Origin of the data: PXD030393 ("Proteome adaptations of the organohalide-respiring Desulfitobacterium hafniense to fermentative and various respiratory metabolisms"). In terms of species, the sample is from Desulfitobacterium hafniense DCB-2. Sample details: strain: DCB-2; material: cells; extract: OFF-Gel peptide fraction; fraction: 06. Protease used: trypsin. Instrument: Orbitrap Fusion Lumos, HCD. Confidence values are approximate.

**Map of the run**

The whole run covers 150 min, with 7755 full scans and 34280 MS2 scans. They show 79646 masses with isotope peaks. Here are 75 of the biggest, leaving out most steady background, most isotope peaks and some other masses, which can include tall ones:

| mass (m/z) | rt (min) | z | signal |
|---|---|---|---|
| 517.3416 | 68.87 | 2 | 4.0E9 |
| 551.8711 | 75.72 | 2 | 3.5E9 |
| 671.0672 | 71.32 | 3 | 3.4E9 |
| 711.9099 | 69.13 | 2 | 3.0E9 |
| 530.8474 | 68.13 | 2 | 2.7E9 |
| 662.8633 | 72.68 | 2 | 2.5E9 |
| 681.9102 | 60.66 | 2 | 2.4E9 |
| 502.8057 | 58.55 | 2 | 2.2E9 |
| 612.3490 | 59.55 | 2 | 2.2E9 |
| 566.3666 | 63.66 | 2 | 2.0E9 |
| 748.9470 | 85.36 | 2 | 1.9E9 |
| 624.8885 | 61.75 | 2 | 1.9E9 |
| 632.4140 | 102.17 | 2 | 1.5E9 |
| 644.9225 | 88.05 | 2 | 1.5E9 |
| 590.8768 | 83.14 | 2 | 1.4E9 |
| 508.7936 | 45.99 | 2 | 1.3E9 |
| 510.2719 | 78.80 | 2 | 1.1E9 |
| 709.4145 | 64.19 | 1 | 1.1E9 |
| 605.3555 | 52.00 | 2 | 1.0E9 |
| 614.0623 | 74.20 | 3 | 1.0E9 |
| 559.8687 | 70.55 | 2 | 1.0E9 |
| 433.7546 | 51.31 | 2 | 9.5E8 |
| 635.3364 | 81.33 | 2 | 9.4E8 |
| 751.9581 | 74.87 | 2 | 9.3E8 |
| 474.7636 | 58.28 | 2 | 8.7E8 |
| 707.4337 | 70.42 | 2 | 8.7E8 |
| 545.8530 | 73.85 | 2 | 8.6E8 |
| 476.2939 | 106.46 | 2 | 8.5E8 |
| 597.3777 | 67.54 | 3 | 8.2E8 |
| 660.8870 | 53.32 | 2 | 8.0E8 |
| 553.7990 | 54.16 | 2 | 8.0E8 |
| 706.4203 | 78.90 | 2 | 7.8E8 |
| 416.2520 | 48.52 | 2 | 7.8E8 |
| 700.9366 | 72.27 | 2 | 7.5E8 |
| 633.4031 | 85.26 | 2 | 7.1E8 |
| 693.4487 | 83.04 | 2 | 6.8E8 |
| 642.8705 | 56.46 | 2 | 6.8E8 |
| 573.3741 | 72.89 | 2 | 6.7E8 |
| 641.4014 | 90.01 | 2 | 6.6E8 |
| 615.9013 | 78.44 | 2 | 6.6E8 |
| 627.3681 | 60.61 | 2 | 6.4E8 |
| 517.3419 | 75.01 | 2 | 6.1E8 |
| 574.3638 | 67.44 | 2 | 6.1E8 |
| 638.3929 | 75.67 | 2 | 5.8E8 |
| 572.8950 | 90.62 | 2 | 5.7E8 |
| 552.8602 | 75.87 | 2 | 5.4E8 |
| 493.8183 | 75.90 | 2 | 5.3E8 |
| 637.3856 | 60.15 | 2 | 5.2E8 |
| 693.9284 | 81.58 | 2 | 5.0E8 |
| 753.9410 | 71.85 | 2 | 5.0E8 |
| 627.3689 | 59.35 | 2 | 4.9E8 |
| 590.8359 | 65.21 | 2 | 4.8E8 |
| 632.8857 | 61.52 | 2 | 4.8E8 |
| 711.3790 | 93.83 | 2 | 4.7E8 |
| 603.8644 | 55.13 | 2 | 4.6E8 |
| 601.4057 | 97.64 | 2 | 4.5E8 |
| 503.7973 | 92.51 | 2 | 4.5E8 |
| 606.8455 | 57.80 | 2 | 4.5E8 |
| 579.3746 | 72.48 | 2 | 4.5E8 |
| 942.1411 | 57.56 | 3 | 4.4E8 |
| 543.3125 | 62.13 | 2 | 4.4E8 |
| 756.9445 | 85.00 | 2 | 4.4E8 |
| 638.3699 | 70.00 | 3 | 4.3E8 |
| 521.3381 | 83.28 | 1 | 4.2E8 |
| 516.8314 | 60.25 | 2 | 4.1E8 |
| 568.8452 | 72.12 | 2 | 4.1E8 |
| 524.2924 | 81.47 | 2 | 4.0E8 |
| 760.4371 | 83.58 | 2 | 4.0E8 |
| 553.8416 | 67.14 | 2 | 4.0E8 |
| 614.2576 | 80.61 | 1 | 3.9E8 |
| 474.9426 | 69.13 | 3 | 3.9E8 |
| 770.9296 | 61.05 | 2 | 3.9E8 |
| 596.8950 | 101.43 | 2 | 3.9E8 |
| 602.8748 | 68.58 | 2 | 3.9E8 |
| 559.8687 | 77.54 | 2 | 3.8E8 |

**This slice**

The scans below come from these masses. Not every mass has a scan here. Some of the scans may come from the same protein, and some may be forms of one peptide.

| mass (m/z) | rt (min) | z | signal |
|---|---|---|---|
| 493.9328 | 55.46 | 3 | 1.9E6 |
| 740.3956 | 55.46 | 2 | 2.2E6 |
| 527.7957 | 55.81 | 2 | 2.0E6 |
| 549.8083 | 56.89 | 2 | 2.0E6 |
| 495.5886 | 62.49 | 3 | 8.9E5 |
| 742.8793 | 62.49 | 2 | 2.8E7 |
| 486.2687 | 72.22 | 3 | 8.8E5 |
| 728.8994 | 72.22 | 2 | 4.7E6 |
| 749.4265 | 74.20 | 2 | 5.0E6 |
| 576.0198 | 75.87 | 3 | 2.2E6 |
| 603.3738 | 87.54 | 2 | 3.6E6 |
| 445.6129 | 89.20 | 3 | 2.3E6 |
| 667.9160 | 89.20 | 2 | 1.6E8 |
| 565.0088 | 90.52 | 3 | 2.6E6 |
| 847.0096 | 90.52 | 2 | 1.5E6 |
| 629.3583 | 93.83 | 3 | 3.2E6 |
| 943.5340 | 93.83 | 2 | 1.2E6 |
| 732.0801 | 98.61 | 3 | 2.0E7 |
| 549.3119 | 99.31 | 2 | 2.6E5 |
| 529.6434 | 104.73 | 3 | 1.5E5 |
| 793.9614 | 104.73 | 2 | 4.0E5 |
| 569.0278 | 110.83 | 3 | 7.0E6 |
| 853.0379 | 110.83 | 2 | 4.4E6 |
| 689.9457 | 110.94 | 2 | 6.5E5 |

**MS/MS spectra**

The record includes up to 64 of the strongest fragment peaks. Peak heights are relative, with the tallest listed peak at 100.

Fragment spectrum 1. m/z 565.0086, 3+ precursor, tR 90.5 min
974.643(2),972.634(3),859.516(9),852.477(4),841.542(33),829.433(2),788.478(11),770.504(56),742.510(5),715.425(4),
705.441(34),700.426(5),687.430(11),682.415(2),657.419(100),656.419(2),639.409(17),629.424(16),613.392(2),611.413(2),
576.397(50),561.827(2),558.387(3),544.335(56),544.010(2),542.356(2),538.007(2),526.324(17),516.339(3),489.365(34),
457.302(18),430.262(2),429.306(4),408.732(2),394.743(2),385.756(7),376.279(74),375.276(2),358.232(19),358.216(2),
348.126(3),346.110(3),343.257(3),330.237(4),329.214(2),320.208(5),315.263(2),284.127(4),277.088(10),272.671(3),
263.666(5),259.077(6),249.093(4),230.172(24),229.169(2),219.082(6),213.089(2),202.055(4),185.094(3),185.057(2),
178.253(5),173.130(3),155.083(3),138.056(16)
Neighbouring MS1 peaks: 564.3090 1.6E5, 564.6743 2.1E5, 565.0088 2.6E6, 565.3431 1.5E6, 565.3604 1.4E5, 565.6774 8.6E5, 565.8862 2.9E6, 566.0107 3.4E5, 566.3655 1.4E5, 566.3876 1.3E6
Labelled peaks: 376.279 is y(1) | 489.365 is y(2) | 576.397 is y(3) | 705.441 is y(4) | 852.477 is y(5) | 358.232 is b(1) | 457.302 is b(2) | 544.335 is b(3) | 657.419 is b(4) | 770.504 is b(5) | 841.542 is b(6) | 558.387 is y(3)-H2O | 687.430 is y(4)-H2O | 788.478 is y(5)-CH4SO | 859.516 is y(6)-CH4SO | 526.324 is b(3)-H2O | 639.409 is b(4)-H2O | 330.237 is a(1) | 429.306 is a(2) | 516.339 is a(3) | 629.424 is a(4) | 742.510 is a(5) | 219.082 is internal AM(+15.99) | 249.093 is internal M(+15.99)E-CO | 259.077 is internal M(+15.99)E-H2O | 277.088 is internal M(+15.99)E | 348.126 is internal AM(+15.99)E | 230.172 is cleaved tag
Proposed sequence: (+229.16)-QVSLLAM(+15.99)ESIK(+229.16) (confidence 0.99)
Protein: MOSC domain containing protein (Dhaf_1402, B8FNT3)

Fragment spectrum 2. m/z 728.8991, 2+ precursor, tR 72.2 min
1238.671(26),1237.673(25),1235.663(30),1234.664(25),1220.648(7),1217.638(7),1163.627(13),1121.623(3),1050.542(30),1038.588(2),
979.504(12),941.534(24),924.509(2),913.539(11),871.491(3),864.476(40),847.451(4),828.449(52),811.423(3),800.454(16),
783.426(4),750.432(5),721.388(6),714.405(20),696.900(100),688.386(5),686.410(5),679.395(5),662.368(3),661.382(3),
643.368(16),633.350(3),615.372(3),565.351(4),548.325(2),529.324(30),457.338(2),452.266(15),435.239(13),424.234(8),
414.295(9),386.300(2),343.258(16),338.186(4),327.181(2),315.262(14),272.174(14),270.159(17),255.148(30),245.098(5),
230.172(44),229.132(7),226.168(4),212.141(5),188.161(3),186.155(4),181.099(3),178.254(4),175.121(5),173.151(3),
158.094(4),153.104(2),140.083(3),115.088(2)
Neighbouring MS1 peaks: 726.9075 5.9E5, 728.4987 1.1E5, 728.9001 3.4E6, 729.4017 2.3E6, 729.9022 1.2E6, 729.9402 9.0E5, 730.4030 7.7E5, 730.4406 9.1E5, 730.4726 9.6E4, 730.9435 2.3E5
Labelled peaks: 175.121 is y(1) | 272.174 is y(2) | 343.258 is b(1) | 414.295 is b(2) | 529.324 is b(3) | 643.368 is b(4) | 714.405 is b(5) | 828.449 is b(6) | 941.534 is b(7) | 1038.588 is b(8) | 158.094 is y(1)-NH3 | 255.148 is y(2)-NH3 | 452.266 is y(4)-CH4SO | 565.351 is y(5)-CH4SO | 679.395 is y(6)-CH4SO | 750.432 is y(7)-CH4SO | 864.476 is y(8)-CH4SO | 979.504 is y(9)-CH4SO | 1050.542 is y(10)-CH4SO | 811.423 is b(6)-NH3 | 924.509 is b(7)-NH3 | 1121.623 is b(9)-CH4SO | 315.262 is a(1) | 386.300 is a(2) | 615.372 is a(4) | 686.410 is a(5) | 800.454 is a(6) | 913.539 is a(7) | 696.900 is precursor-CH4SO^2 | 230.172 is cleaved tag
Proposed sequence: (+229.16)-LADNANLPM(+15.99)PR (confidence 0.99)
Protein: Protease HtpX homolog (htpX, B8G2E4)

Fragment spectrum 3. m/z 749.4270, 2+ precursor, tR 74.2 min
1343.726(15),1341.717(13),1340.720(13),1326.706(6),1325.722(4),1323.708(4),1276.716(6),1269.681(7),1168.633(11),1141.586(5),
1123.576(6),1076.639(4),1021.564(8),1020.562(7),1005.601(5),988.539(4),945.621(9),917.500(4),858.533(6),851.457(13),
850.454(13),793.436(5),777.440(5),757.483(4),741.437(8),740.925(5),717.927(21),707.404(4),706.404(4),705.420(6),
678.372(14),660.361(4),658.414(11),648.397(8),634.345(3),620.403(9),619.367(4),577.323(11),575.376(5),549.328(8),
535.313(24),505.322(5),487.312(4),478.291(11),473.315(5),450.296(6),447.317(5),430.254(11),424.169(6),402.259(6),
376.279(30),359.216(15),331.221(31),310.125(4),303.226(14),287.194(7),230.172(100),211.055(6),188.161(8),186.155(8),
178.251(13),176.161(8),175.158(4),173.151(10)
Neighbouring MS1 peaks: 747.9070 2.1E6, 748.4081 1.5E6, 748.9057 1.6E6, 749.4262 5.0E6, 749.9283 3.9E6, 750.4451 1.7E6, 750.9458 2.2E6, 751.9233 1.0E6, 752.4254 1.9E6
Labelled peaks: 376.279 is y(1) | 505.322 is y(2) | 619.367 is y(3) | 706.404 is y(4) | 793.436 is y(5) | 850.454 is y(6) | 1020.562 is y(8) | 331.221 is b(1) | 478.291 is b(2) | 535.313 is b(3) | 648.397 is b(4) | 705.420 is b(5) | 487.312 is y(2)-H2O | 303.226 is a(1) | 450.296 is a(2) | 620.403 is a(4) | 230.172 is cleaved tag | 851.457 is y(6) isotope | 1021.564 is y(8) isotope
Proposed sequence: (+229.16)-TFGIGSSNEK(+229.16) (confidence 0.99)
Protein: ABC transporter related (Dhaf_4551, B8FWQ4)

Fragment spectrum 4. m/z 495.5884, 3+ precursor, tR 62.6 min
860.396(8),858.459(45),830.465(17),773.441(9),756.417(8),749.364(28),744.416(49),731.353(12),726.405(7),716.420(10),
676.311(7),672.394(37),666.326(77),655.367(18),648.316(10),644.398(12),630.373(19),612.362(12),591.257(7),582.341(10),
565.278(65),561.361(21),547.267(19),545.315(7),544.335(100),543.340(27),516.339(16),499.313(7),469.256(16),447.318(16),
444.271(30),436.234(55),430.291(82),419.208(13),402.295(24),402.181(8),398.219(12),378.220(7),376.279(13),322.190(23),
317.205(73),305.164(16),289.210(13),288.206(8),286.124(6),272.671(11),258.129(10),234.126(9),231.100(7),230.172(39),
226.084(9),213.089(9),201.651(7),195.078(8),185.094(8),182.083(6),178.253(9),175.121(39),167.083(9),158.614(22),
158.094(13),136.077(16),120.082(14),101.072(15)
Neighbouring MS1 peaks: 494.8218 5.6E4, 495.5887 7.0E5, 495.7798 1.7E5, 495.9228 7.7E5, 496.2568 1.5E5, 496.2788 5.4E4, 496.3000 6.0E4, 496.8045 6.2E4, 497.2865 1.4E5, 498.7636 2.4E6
Labelled peaks: 175.121 is y(1) | 322.190 is y(2) | 436.234 is y(3) | 565.278 is y(4) | 666.326 is y(5) | 317.205 is b(1) | 430.291 is b(2) | 544.335 is b(3) | 672.394 is b(4) | 158.094 is y(1)-NH3 | 305.164 is y(2)-NH3 | 419.208 is y(3)-NH3 | 547.267 is y(4)-H2O | 648.316 is y(5)-H2O | 749.364 is y(6)-CH4SO | 655.367 is b(4)-NH3 | 289.210 is a(1) | 402.295 is a(2) | 516.339 is a(3) | 644.398 is a(4) | 213.089 is internal TE-H2O | 231.100 is internal TE | 101.072 is imm(Q) | 120.082 is imm(F) | 230.172 is cleaved tag
Proposed sequence: (+229.16)-SLNQM(+15.99)TENFR (confidence 0.99)
Protein: Methyl-accepting chemotaxis sensory transducer (Dhaf_4362, B8FVG5)

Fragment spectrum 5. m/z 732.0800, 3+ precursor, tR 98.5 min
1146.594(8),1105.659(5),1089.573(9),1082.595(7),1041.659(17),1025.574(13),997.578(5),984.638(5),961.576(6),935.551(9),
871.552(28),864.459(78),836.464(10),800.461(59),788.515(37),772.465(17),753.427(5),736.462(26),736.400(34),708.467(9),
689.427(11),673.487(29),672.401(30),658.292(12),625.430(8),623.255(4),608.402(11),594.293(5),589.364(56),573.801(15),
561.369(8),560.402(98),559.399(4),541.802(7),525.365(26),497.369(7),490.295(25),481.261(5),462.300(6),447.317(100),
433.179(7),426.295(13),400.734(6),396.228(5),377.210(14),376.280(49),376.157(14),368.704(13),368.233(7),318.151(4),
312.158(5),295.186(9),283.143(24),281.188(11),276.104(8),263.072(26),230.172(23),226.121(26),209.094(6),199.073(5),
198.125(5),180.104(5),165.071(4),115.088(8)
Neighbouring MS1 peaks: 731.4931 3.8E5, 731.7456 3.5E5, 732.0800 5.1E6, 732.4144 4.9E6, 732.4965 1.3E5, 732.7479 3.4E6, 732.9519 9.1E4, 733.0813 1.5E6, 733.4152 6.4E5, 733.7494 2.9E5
Labelled peaks: 376.280 is y(1) | 447.317 is y(2) | 560.402 is y(3) | 673.487 is y(4) | 788.515 is y(5) | 935.551 is y(6) | 1105.659 is y(8) | 736.400 is b(4) | 864.459 is b(5) | 1089.573 is b(7) | 1146.594 is b(8) | 871.552 is y(6)-CH4SO | 984.638 is y(7)-CH4SO | 1041.659 is y(8)-CH4SO | 836.464 is y(13)-NH3^2 | 198.125 is internal QP-CO | 226.121 is internal QP | 263.072 is internal M(+15.99)D | 283.143 is internal PQG | 318.151 is internal GLM(+15.99) | 376.157 is internal LM(+15.99)D | 396.228 is internal PQGL | 433.179 is internal GLM(+15.99)D | 658.292 is internal PQGLM(+15.99)D | 230.172 is cleaved tag
Proposed sequence: (+229.16)-M(+31.99)LVMQPQGLM(+15.99)DIIAK(+229.16) (confidence 0.55); alternatively (+229.16)-MLVM(+31.99)QPQGLM(+15.99)DIIAK(+229.16) (confidence 0.30)
Protein: Hydrogen:quinone oxidoreductase (Dhaf_2742, B8FWF6)

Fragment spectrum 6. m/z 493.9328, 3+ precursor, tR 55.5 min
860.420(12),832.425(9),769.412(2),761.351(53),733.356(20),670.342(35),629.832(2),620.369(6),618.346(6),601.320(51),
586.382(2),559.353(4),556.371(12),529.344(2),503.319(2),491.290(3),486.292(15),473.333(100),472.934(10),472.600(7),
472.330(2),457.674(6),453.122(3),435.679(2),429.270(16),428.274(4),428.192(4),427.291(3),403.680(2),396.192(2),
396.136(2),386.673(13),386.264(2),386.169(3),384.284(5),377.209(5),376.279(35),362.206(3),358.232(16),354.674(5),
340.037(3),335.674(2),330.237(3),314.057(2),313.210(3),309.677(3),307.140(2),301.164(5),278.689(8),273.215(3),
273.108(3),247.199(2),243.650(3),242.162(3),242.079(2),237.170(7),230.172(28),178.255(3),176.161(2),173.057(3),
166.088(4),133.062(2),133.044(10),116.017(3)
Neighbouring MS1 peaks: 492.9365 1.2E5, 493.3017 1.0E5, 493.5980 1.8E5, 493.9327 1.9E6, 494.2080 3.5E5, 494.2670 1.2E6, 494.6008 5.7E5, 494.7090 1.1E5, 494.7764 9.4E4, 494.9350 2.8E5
Labelled peaks: 376.279 is y(1) | 473.333 is y(2) | 237.170 is y(2)^2 | 620.369 is y(3) | 358.232 is b(1) | 429.270 is b(2) | 486.292 is b(3) | 601.320 is b(4) | 761.351 is b(5) | 860.420 is b(6) | 556.371 is y(3)-CH4SO | 330.237 is a(1) | 733.356 is a(5) | 832.425 is a(6) | 472.600 is precursor-CH4SO^3 | 173.057 is internal GD | 133.044 is imm(C(cam)) | 230.172 is cleaved tag | 472.934 is precursor-CH4SO^3 isotope
Proposed sequence: (+229.16)-QAGDC(+57.02)VM(+15.99)PK(+229.16) (confidence 0.99)
Protein: MOSC domain containing protein (Dhaf_1402, B8FNT3)

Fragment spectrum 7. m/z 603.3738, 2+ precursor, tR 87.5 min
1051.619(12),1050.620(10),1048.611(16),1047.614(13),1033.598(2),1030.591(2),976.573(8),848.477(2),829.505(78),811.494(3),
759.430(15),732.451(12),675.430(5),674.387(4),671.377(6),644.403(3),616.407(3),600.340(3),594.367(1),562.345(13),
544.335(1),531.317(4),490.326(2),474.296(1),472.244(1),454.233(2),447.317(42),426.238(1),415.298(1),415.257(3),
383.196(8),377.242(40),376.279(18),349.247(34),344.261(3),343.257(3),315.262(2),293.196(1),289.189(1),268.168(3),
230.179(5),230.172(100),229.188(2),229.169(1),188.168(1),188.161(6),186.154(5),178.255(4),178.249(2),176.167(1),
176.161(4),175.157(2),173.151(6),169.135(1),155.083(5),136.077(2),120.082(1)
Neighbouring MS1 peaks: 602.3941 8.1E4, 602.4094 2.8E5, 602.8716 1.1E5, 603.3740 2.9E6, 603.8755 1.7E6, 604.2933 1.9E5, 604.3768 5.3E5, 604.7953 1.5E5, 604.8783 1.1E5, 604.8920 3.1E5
Labelled peaks: 376.279 is y(1) | 447.317 is y(2) | 562.345 is y(3) | 675.430 is y(4) | 732.451 is y(5) | 829.505 is y(6) | 415.257 is y(6)^2 | 377.242 is b(1) | 474.296 is b(2) | 531.317 is b(3) | 644.403 is b(4) | 759.430 is b(5) | 544.335 is y(3)-H2O | 811.494 is y(6)-H2O | 349.247 is a(1) | 616.407 is a(4) | 594.367 is precursor-H2O^2 | 155.083 is internal PG | 268.168 is internal PGL | 383.196 is internal PGLD | 454.233 is internal PGLDA | 120.082 is imm(F) | 230.172 is cleaved tag
Proposed sequence: (+229.16)-FPGLDAK(+229.16) (confidence 0.99)
Protein: cysteine-S-conjugate beta-lyase (Dhaf_4223, B8FUG0)

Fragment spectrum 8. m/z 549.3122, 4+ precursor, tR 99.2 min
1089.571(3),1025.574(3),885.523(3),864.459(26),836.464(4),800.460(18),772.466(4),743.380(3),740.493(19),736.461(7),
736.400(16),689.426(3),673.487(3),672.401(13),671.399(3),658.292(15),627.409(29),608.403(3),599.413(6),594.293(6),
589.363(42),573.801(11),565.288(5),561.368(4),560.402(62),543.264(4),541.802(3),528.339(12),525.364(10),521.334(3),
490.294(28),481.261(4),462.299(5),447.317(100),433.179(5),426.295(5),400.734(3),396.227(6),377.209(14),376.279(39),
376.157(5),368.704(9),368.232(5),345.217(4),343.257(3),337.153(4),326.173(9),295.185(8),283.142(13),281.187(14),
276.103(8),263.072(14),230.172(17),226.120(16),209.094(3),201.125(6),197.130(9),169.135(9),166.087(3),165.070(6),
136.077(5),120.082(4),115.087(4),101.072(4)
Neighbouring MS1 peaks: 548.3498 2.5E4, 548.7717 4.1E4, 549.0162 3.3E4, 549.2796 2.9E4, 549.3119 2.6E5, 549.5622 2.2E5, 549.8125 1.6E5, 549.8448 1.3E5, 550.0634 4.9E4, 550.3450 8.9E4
Labelled peaks: 376.279 is y(1) | 447.317 is y(2) | 560.402 is y(3) | 673.487 is y(4) | 736.400 is b(4) | 864.459 is b(5) | 1089.571 is b(7) | 836.464 is y(13)-NH3^2 | 283.142 is internal PQG | 376.157 is internal LM(+15.99)D | 396.227 is internal PQGL | 433.179 is internal GLM(+15.99)D | 543.264 is internal PQGLM(+15.99) | 658.292 is internal PQGLM(+15.99)D | 101.072 is imm(Q) | 230.172 is cleaved tag
Proposed sequence: (+229.16)-M(+31.99)LVMQPQGLM(+15.99)DIIAK(+229.16) (confidence 0.55); alternatively (+229.16)-MLVM(+31.99)QPQGLM(+15.99)DIIAK(+229.16) (confidence 0.30)
Protein: Hydrogen:quinone oxidoreductase (Dhaf_2742, B8FWF6)

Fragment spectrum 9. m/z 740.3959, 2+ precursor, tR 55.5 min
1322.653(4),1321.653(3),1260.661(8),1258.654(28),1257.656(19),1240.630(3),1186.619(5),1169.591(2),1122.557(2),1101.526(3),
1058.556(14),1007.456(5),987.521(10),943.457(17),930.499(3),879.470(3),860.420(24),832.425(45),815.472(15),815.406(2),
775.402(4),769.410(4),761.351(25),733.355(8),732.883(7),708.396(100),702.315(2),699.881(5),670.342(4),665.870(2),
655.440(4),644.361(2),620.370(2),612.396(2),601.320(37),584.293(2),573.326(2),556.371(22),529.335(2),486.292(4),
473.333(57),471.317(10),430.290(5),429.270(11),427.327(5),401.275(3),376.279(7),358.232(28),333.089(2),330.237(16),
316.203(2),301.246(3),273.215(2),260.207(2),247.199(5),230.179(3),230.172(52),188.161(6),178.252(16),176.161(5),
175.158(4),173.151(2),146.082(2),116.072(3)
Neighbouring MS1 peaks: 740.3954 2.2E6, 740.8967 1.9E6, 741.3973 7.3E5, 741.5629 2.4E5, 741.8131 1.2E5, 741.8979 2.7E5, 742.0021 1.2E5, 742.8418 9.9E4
Same neutral mass as scan 6, at another charge and at about the same time. Recurring here: that scan's b(2), b(3), b(4), b(5), b(6), y(1), y(2) and y(3).
Labelled peaks: 376.279 is y(1) | 473.333 is y(2) | 620.370 is y(3) | 879.470 is y(5) | 1122.557 is y(8) | 358.232 is b(1) | 429.270 is b(2) | 486.292 is b(3) | 601.320 is b(4) | 761.351 is b(5) | 860.420 is b(6) | 1007.456 is b(7) | 556.371 is y(3)-CH4SO | 655.440 is y(4)-CH4SO | 815.472 is y(5)-CH4SO | 930.499 is y(6)-CH4SO | 987.521 is y(7)-CH4SO | 1058.556 is y(8)-CH4SO | 584.293 is b(4)-NH3 | 943.457 is b(7)-CH4SO | 330.237 is a(1) | 401.275 is a(2) | 573.326 is a(4) | 733.355 is a(5) | 832.425 is a(6) | 708.396 is precursor-CH4SO^2 | 333.089 is internal GDC(+57.02) | 230.172 is cleaved tag
Proposed sequence: (+229.16)-QAGDC(+57.02)VM(+15.99)PK(+229.16) (confidence 0.99)
Protein: MOSC domain containing protein (Dhaf_1402, B8FNT3)

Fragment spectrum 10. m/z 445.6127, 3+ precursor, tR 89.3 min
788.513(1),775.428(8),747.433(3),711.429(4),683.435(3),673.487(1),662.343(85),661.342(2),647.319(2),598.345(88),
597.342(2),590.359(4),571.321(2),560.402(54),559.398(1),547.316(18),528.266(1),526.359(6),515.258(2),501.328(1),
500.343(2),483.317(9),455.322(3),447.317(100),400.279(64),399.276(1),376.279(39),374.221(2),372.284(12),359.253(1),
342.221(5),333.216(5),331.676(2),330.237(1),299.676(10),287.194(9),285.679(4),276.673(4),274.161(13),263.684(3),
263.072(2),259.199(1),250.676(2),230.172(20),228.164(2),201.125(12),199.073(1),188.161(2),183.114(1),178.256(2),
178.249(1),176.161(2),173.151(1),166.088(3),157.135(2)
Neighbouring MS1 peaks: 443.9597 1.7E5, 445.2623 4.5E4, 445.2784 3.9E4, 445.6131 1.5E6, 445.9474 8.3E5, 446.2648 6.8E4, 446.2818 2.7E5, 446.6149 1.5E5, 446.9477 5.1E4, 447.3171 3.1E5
Labelled peaks: 376.279 is y(1) | 447.317 is y(2) | 560.402 is y(3) | 673.487 is y(4) | 788.513 is y(5) | 287.194 is b(1) | 400.279 is b(2) | 547.316 is b(3) | 662.343 is b(4) | 775.428 is b(5) | 359.253 is y(1)-NH3 | 483.317 is b(3)-CH4SO | 598.345 is b(4)-CH4SO | 711.429 is b(5)-CH4SO | 259.199 is a(1) | 372.284 is a(2) | 747.433 is a(5) | 263.072 is internal M(+15.99)D | 230.172 is cleaved tag
Proposed sequence: (+229.16)-GLM(+15.99)DIIAK(+229.16) (confidence 0.99)
Protein: Hydrogen:quinone oxidoreductase (Dhaf_2742, B8FWF6)

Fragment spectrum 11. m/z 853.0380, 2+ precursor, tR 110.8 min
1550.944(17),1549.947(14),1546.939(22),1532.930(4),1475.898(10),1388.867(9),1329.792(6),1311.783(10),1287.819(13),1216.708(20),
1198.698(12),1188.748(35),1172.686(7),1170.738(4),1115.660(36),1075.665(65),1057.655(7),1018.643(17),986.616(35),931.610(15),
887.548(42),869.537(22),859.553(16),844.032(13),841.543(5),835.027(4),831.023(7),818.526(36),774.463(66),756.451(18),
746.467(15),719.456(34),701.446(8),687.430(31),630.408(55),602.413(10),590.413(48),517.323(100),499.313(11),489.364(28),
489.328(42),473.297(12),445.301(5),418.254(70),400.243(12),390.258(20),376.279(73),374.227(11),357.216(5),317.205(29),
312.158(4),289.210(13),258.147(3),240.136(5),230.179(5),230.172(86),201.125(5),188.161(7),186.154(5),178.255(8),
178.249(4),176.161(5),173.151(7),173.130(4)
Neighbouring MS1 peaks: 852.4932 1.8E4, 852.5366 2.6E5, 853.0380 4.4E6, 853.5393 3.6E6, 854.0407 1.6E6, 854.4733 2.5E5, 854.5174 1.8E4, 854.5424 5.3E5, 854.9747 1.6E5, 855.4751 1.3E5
Labelled peaks: 376.279 is y(1) | 489.364 is y(2) | 590.413 is y(3) | 719.456 is y(4) | 818.526 is y(5) | 931.610 is y(6) | 1018.643 is y(7) | 1075.665 is y(8) | 1188.748 is y(9) | 1287.819 is y(10) | 1388.867 is y(11) | 317.205 is b(1) | 418.254 is b(2) | 517.323 is b(3) | 630.408 is b(4) | 687.430 is b(5) | 774.463 is b(6) | 887.548 is b(7) | 986.616 is b(8) | 1115.660 is b(9) | 1216.708 is b(10) | 1329.792 is b(11) | 701.446 is y(4)-H2O | 1057.655 is y(8)-H2O | 1170.738 is y(9)-H2O | 400.243 is b(2)-H2O | 499.313 is b(3)-H2O | 756.451 is b(6)-H2O | 869.537 is b(7)-H2O | 1198.698 is b(10)-H2O | 1311.783 is b(11)-H2O | 289.210 is a(1) | 390.258 is a(2) | 489.328 is a(3) | 602.413 is a(4) | 746.467 is a(6) | 859.553 is a(7) | 844.032 is precursor-H2O^2 | 173.130 is internal TV-CO | 201.125 is internal TV | 240.136 is internal IGS-H2O | 258.147 is internal IGS | 357.216 is internal VIGS | 230.172 is cleaved tag
Proposed sequence: (+229.16)-STVIGSIVETIK(+229.16) (confidence 0.99)
Protein: Methyl-accepting chemotaxis sensory transducer (Dhaf_4362, B8FVG5)

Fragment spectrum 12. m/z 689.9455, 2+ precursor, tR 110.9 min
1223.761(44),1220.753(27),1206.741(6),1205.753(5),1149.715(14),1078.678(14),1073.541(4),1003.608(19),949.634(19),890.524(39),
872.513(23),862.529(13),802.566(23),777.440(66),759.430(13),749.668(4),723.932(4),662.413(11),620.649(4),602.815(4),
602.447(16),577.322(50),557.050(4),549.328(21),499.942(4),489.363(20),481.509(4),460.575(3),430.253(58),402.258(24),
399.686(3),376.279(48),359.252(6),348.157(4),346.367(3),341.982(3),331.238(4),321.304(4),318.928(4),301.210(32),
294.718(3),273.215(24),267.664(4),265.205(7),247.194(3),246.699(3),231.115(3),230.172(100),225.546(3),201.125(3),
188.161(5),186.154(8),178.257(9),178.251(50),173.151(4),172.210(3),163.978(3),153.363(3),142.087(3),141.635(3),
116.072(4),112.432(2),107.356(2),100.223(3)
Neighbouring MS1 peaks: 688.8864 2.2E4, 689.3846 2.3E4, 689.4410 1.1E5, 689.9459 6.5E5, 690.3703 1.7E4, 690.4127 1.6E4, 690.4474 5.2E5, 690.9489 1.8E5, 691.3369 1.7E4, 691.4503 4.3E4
Labelled peaks: 376.279 is y(1) | 489.363 is y(2) | 602.447 is y(3) | 802.566 is y(5) | 949.634 is y(6) | 1078.678 is y(7) | 301.210 is b(1) | 430.253 is b(2) | 577.322 is b(3) | 777.440 is b(5) | 890.524 is b(6) | 1003.608 is b(7) | 359.252 is y(1)-NH3 | 759.430 is b(5)-H2O | 872.513 is b(6)-H2O | 273.215 is a(1) | 402.258 is a(2) | 549.328 is a(3) | 862.529 is a(6) | 201.125 is internal LS | 230.172 is cleaved tag
Proposed sequence: (+229.16)-AEFLSLIK(+229.16) (confidence 0.99)
Protein: GTP cyclohydrolase 1 (folE, B8FUX4)

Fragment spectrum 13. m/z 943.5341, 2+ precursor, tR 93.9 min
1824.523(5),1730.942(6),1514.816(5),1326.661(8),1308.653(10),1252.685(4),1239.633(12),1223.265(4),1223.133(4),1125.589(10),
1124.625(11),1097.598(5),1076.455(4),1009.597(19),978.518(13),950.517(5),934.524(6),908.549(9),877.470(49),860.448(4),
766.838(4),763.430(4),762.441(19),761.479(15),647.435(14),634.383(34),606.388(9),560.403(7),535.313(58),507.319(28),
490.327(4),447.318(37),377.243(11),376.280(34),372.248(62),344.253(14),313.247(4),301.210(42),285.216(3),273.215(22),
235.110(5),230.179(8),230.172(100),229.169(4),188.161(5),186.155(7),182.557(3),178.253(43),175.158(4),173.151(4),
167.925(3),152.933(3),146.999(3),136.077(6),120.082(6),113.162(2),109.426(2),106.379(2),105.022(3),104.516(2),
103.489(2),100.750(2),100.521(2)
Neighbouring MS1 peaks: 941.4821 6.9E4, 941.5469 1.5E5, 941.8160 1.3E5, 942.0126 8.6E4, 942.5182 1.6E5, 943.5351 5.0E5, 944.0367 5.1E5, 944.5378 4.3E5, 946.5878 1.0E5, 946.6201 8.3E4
Labelled peaks: 376.280 is y(1) | 447.318 is y(2) | 560.403 is y(3) | 647.435 is y(4) | 761.479 is y(5) | 908.549 is y(6) | 1009.597 is y(7) | 1124.625 is y(8) | 1252.685 is y(9) | 1514.816 is y(11) | 301.210 is b(1) | 372.248 is b(2) | 535.313 is b(3) | 634.383 is b(4) | 762.441 is b(5) | 877.470 is b(6) | 978.518 is b(7) | 1125.589 is b(8) | 1239.633 is b(9) | 1326.661 is b(10) | 860.448 is b(6)-NH3 | 1308.653 is b(10)-H2O | 273.215 is a(1) | 344.253 is a(2) | 507.319 is a(3) | 606.388 is a(4) | 950.517 is a(7) | 1097.598 is a(8) | 934.524 is precursor-H2O^2 | 235.110 is internal AY | 120.082 is imm(F) | 136.077 is imm(Y) | 230.172 is cleaved tag
Proposed sequence: (+229.16)-AAYVQDTFNSIAK(+229.16) (confidence 0.99)
Protein: Demethylmenaquinone methyltransferase (menG, Q24W96)

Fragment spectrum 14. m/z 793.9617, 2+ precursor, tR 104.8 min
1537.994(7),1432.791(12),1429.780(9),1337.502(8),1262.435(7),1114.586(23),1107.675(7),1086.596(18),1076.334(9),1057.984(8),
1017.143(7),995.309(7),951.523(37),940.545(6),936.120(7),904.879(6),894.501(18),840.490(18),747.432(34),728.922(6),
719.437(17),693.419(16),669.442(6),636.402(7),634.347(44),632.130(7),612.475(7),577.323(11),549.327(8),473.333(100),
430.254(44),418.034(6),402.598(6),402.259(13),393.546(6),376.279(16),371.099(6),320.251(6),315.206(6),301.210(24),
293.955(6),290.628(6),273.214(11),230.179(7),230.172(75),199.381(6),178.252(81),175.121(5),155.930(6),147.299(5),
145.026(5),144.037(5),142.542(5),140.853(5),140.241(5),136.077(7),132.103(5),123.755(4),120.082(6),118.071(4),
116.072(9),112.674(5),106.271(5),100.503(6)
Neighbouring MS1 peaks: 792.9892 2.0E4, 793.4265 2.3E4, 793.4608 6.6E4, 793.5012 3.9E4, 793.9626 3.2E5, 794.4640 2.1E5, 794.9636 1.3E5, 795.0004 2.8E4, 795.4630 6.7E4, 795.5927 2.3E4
Labelled peaks: 376.279 is y(1) | 473.333 is y(2) | 636.402 is y(3) | 693.419 is y(4) | 840.490 is y(5) | 301.210 is b(1) | 430.254 is b(2) | 577.323 is b(3) | 634.347 is b(4) | 747.432 is b(5) | 894.501 is b(6) | 951.523 is b(7) | 1114.586 is b(8) | 273.214 is a(1) | 402.259 is a(2) | 549.327 is a(3) | 719.437 is a(5) | 1086.596 is a(8) | 120.082 is imm(F) | 136.077 is imm(Y) | 230.172 is cleaved tag
Proposed sequence: (+229.16)-AEFGIFGYPK(+229.16) (confidence 0.99)
Protein: cysteine-S-conjugate beta-lyase (Dhaf_4223, B8FUG0)

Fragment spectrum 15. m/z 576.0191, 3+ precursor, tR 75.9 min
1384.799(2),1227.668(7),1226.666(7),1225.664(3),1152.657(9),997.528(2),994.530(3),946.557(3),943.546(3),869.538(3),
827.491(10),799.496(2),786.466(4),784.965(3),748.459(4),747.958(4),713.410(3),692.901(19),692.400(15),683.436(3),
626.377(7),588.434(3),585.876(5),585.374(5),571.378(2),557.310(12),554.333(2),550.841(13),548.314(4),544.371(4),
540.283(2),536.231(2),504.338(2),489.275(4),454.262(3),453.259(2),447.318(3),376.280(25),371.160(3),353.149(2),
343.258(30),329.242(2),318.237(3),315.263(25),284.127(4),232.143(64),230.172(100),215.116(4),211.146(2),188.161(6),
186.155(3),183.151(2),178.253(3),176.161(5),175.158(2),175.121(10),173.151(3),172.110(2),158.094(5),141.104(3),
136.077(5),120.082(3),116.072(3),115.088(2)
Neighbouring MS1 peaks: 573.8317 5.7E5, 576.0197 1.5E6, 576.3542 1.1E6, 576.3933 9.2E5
Labelled peaks: 175.121 is y(1) | 232.143 is y(2) | 557.310 is y(5) | 550.841 is y(8)^2 | 692.400 is y(11)^2 | 343.258 is b(1) | 626.377 is b(4) | 713.410 is b(5) | 585.374 is b(7)^2 | 747.958 is b(10)^2 | 158.094 is y(1)-NH3 | 215.116 is y(2)-NH3 | 540.283 is y(5)-NH3 | 315.263 is a(1) | 284.127 is internal PAD | 371.160 is internal PADS | 544.371 is internal SVK(+229.16) | 683.436 is internal K(+229.16)PLD | 827.491 is internal PADSVK(+229.16) | 230.172 is cleaved tag | 585.876 is b(7)^2 isotope | 692.901 is y(11)^2 isotope | 748.459 is b(10)^2 isotope
Proposed sequence: (+229.16)-IPADSVK(+229.16)PLDGR (confidence 0.99)
Protein: Filamentation induced by cAMP protein Fic (Dhaf_0086, B8FY50)

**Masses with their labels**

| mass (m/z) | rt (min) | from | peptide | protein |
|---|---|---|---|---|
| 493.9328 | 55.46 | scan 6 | (+229.16)-QAGDC(+57.02)VM(+15.99)PK(+229.16) | MOSC domain containing protein (B8FNT3) |
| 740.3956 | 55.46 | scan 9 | (+229.16)-QAGDC(+57.02)VM(+15.99)PK(+229.16) | MOSC domain containing protein (B8FNT3) |
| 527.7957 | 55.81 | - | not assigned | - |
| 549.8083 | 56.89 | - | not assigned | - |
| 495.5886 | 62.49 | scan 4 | (+229.16)-SLNQM(+15.99)TENFR | Methyl-accepting chemotaxis sensory transducer (B8FVG5) |
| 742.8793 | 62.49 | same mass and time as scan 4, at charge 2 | (+229.16)-SLNQM(+15.99)TENFR | Methyl-accepting chemotaxis sensory transducer (B8FVG5) |
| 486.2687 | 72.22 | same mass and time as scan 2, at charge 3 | (+229.16)-LADNANLPM(+15.99)PR | htpX |
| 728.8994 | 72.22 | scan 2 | (+229.16)-LADNANLPM(+15.99)PR | htpX |
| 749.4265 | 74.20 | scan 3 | (+229.16)-TFGIGSSNEK(+229.16) | ABC transporter related (B8FWQ4) |
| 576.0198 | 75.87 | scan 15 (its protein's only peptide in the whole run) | (+229.16)-IPADSVK(+229.16)PLDGR | Filamentation induced by cAMP protein Fic (B8FY50) (rests on one peptide) |
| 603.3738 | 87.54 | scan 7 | (+229.16)-FPGLDAK(+229.16) | cysteine-S-conjugate beta-lyase (B8FUG0) |
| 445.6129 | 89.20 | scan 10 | (+229.16)-GLM(+15.99)DIIAK(+229.16) | Hydrogen:quinone oxidoreductase (B8FWF6) |
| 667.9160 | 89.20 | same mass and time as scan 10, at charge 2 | (+229.16)-GLM(+15.99)DIIAK(+229.16) | Hydrogen:quinone oxidoreductase (B8FWF6) |
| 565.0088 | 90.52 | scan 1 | (+229.16)-QVSLLAM(+15.99)ESIK(+229.16) | MOSC domain containing protein (B8FNT3) |
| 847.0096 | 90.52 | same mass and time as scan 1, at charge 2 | (+229.16)-QVSLLAM(+15.99)ESIK(+229.16) | MOSC domain containing protein (B8FNT3) |
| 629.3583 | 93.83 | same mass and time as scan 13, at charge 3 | (+229.16)-AAYVQDTFNSIAK(+229.16) | menG |
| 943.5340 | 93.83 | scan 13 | (+229.16)-AAYVQDTFNSIAK(+229.16) | menG |
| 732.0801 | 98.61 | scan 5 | (+229.16)-M(+31.99)LVMQPQGLM(+15.99)DIIAK(+229.16) (site uncertain) | Hydrogen:quinone oxidoreductase (B8FWF6) |
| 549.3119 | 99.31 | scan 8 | (+229.16)-M(+31.99)LVMQPQGLM(+15.99)DIIAK(+229.16) (site uncertain) | Hydrogen:quinone oxidoreductase (B8FWF6) |
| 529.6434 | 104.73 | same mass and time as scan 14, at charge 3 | (+229.16)-AEFGIFGYPK(+229.16) | cysteine-S-conjugate beta-lyase (B8FUG0) |
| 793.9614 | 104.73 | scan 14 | (+229.16)-AEFGIFGYPK(+229.16) | cysteine-S-conjugate beta-lyase (B8FUG0) |
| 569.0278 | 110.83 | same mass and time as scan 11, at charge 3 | (+229.16)-STVIGSIVETIK(+229.16) | Methyl-accepting chemotaxis sensory transducer (B8FVG5) |
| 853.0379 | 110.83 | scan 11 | (+229.16)-STVIGSIVETIK(+229.16) | Methyl-accepting chemotaxis sensory transducer (B8FVG5) |
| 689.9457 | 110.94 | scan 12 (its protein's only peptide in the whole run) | (+229.16)-AEFLSLIK(+229.16) | folE (rests on one peptide) |

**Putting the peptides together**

- Scans 1, 6 and 9: 2 peptides of MOSC domain containing protein (Dhaf_1402, B8FNT3). These scans cover residues 43-53 and 113-121 of its 144 residues.
- Scans 4 and 11: 2 peptides of Methyl-accepting chemotaxis sensory transducer (Dhaf_4362, B8FVG5). These scans cover residues 126-135 and 257-268 of its 445 residues.
- Scans 5, 8 and 10: 2 peptides of Hydrogen:quinone oxidoreductase (Dhaf_2742, B8FWF6). These scans cover residues 352-366 of its 518 residues.
- Scans 7 and 14: 2 peptides of cysteine-S-conjugate beta-lyase (Dhaf_4223, B8FUG0). These scans cover residues 26-32 and 58-67 of its 397 residues.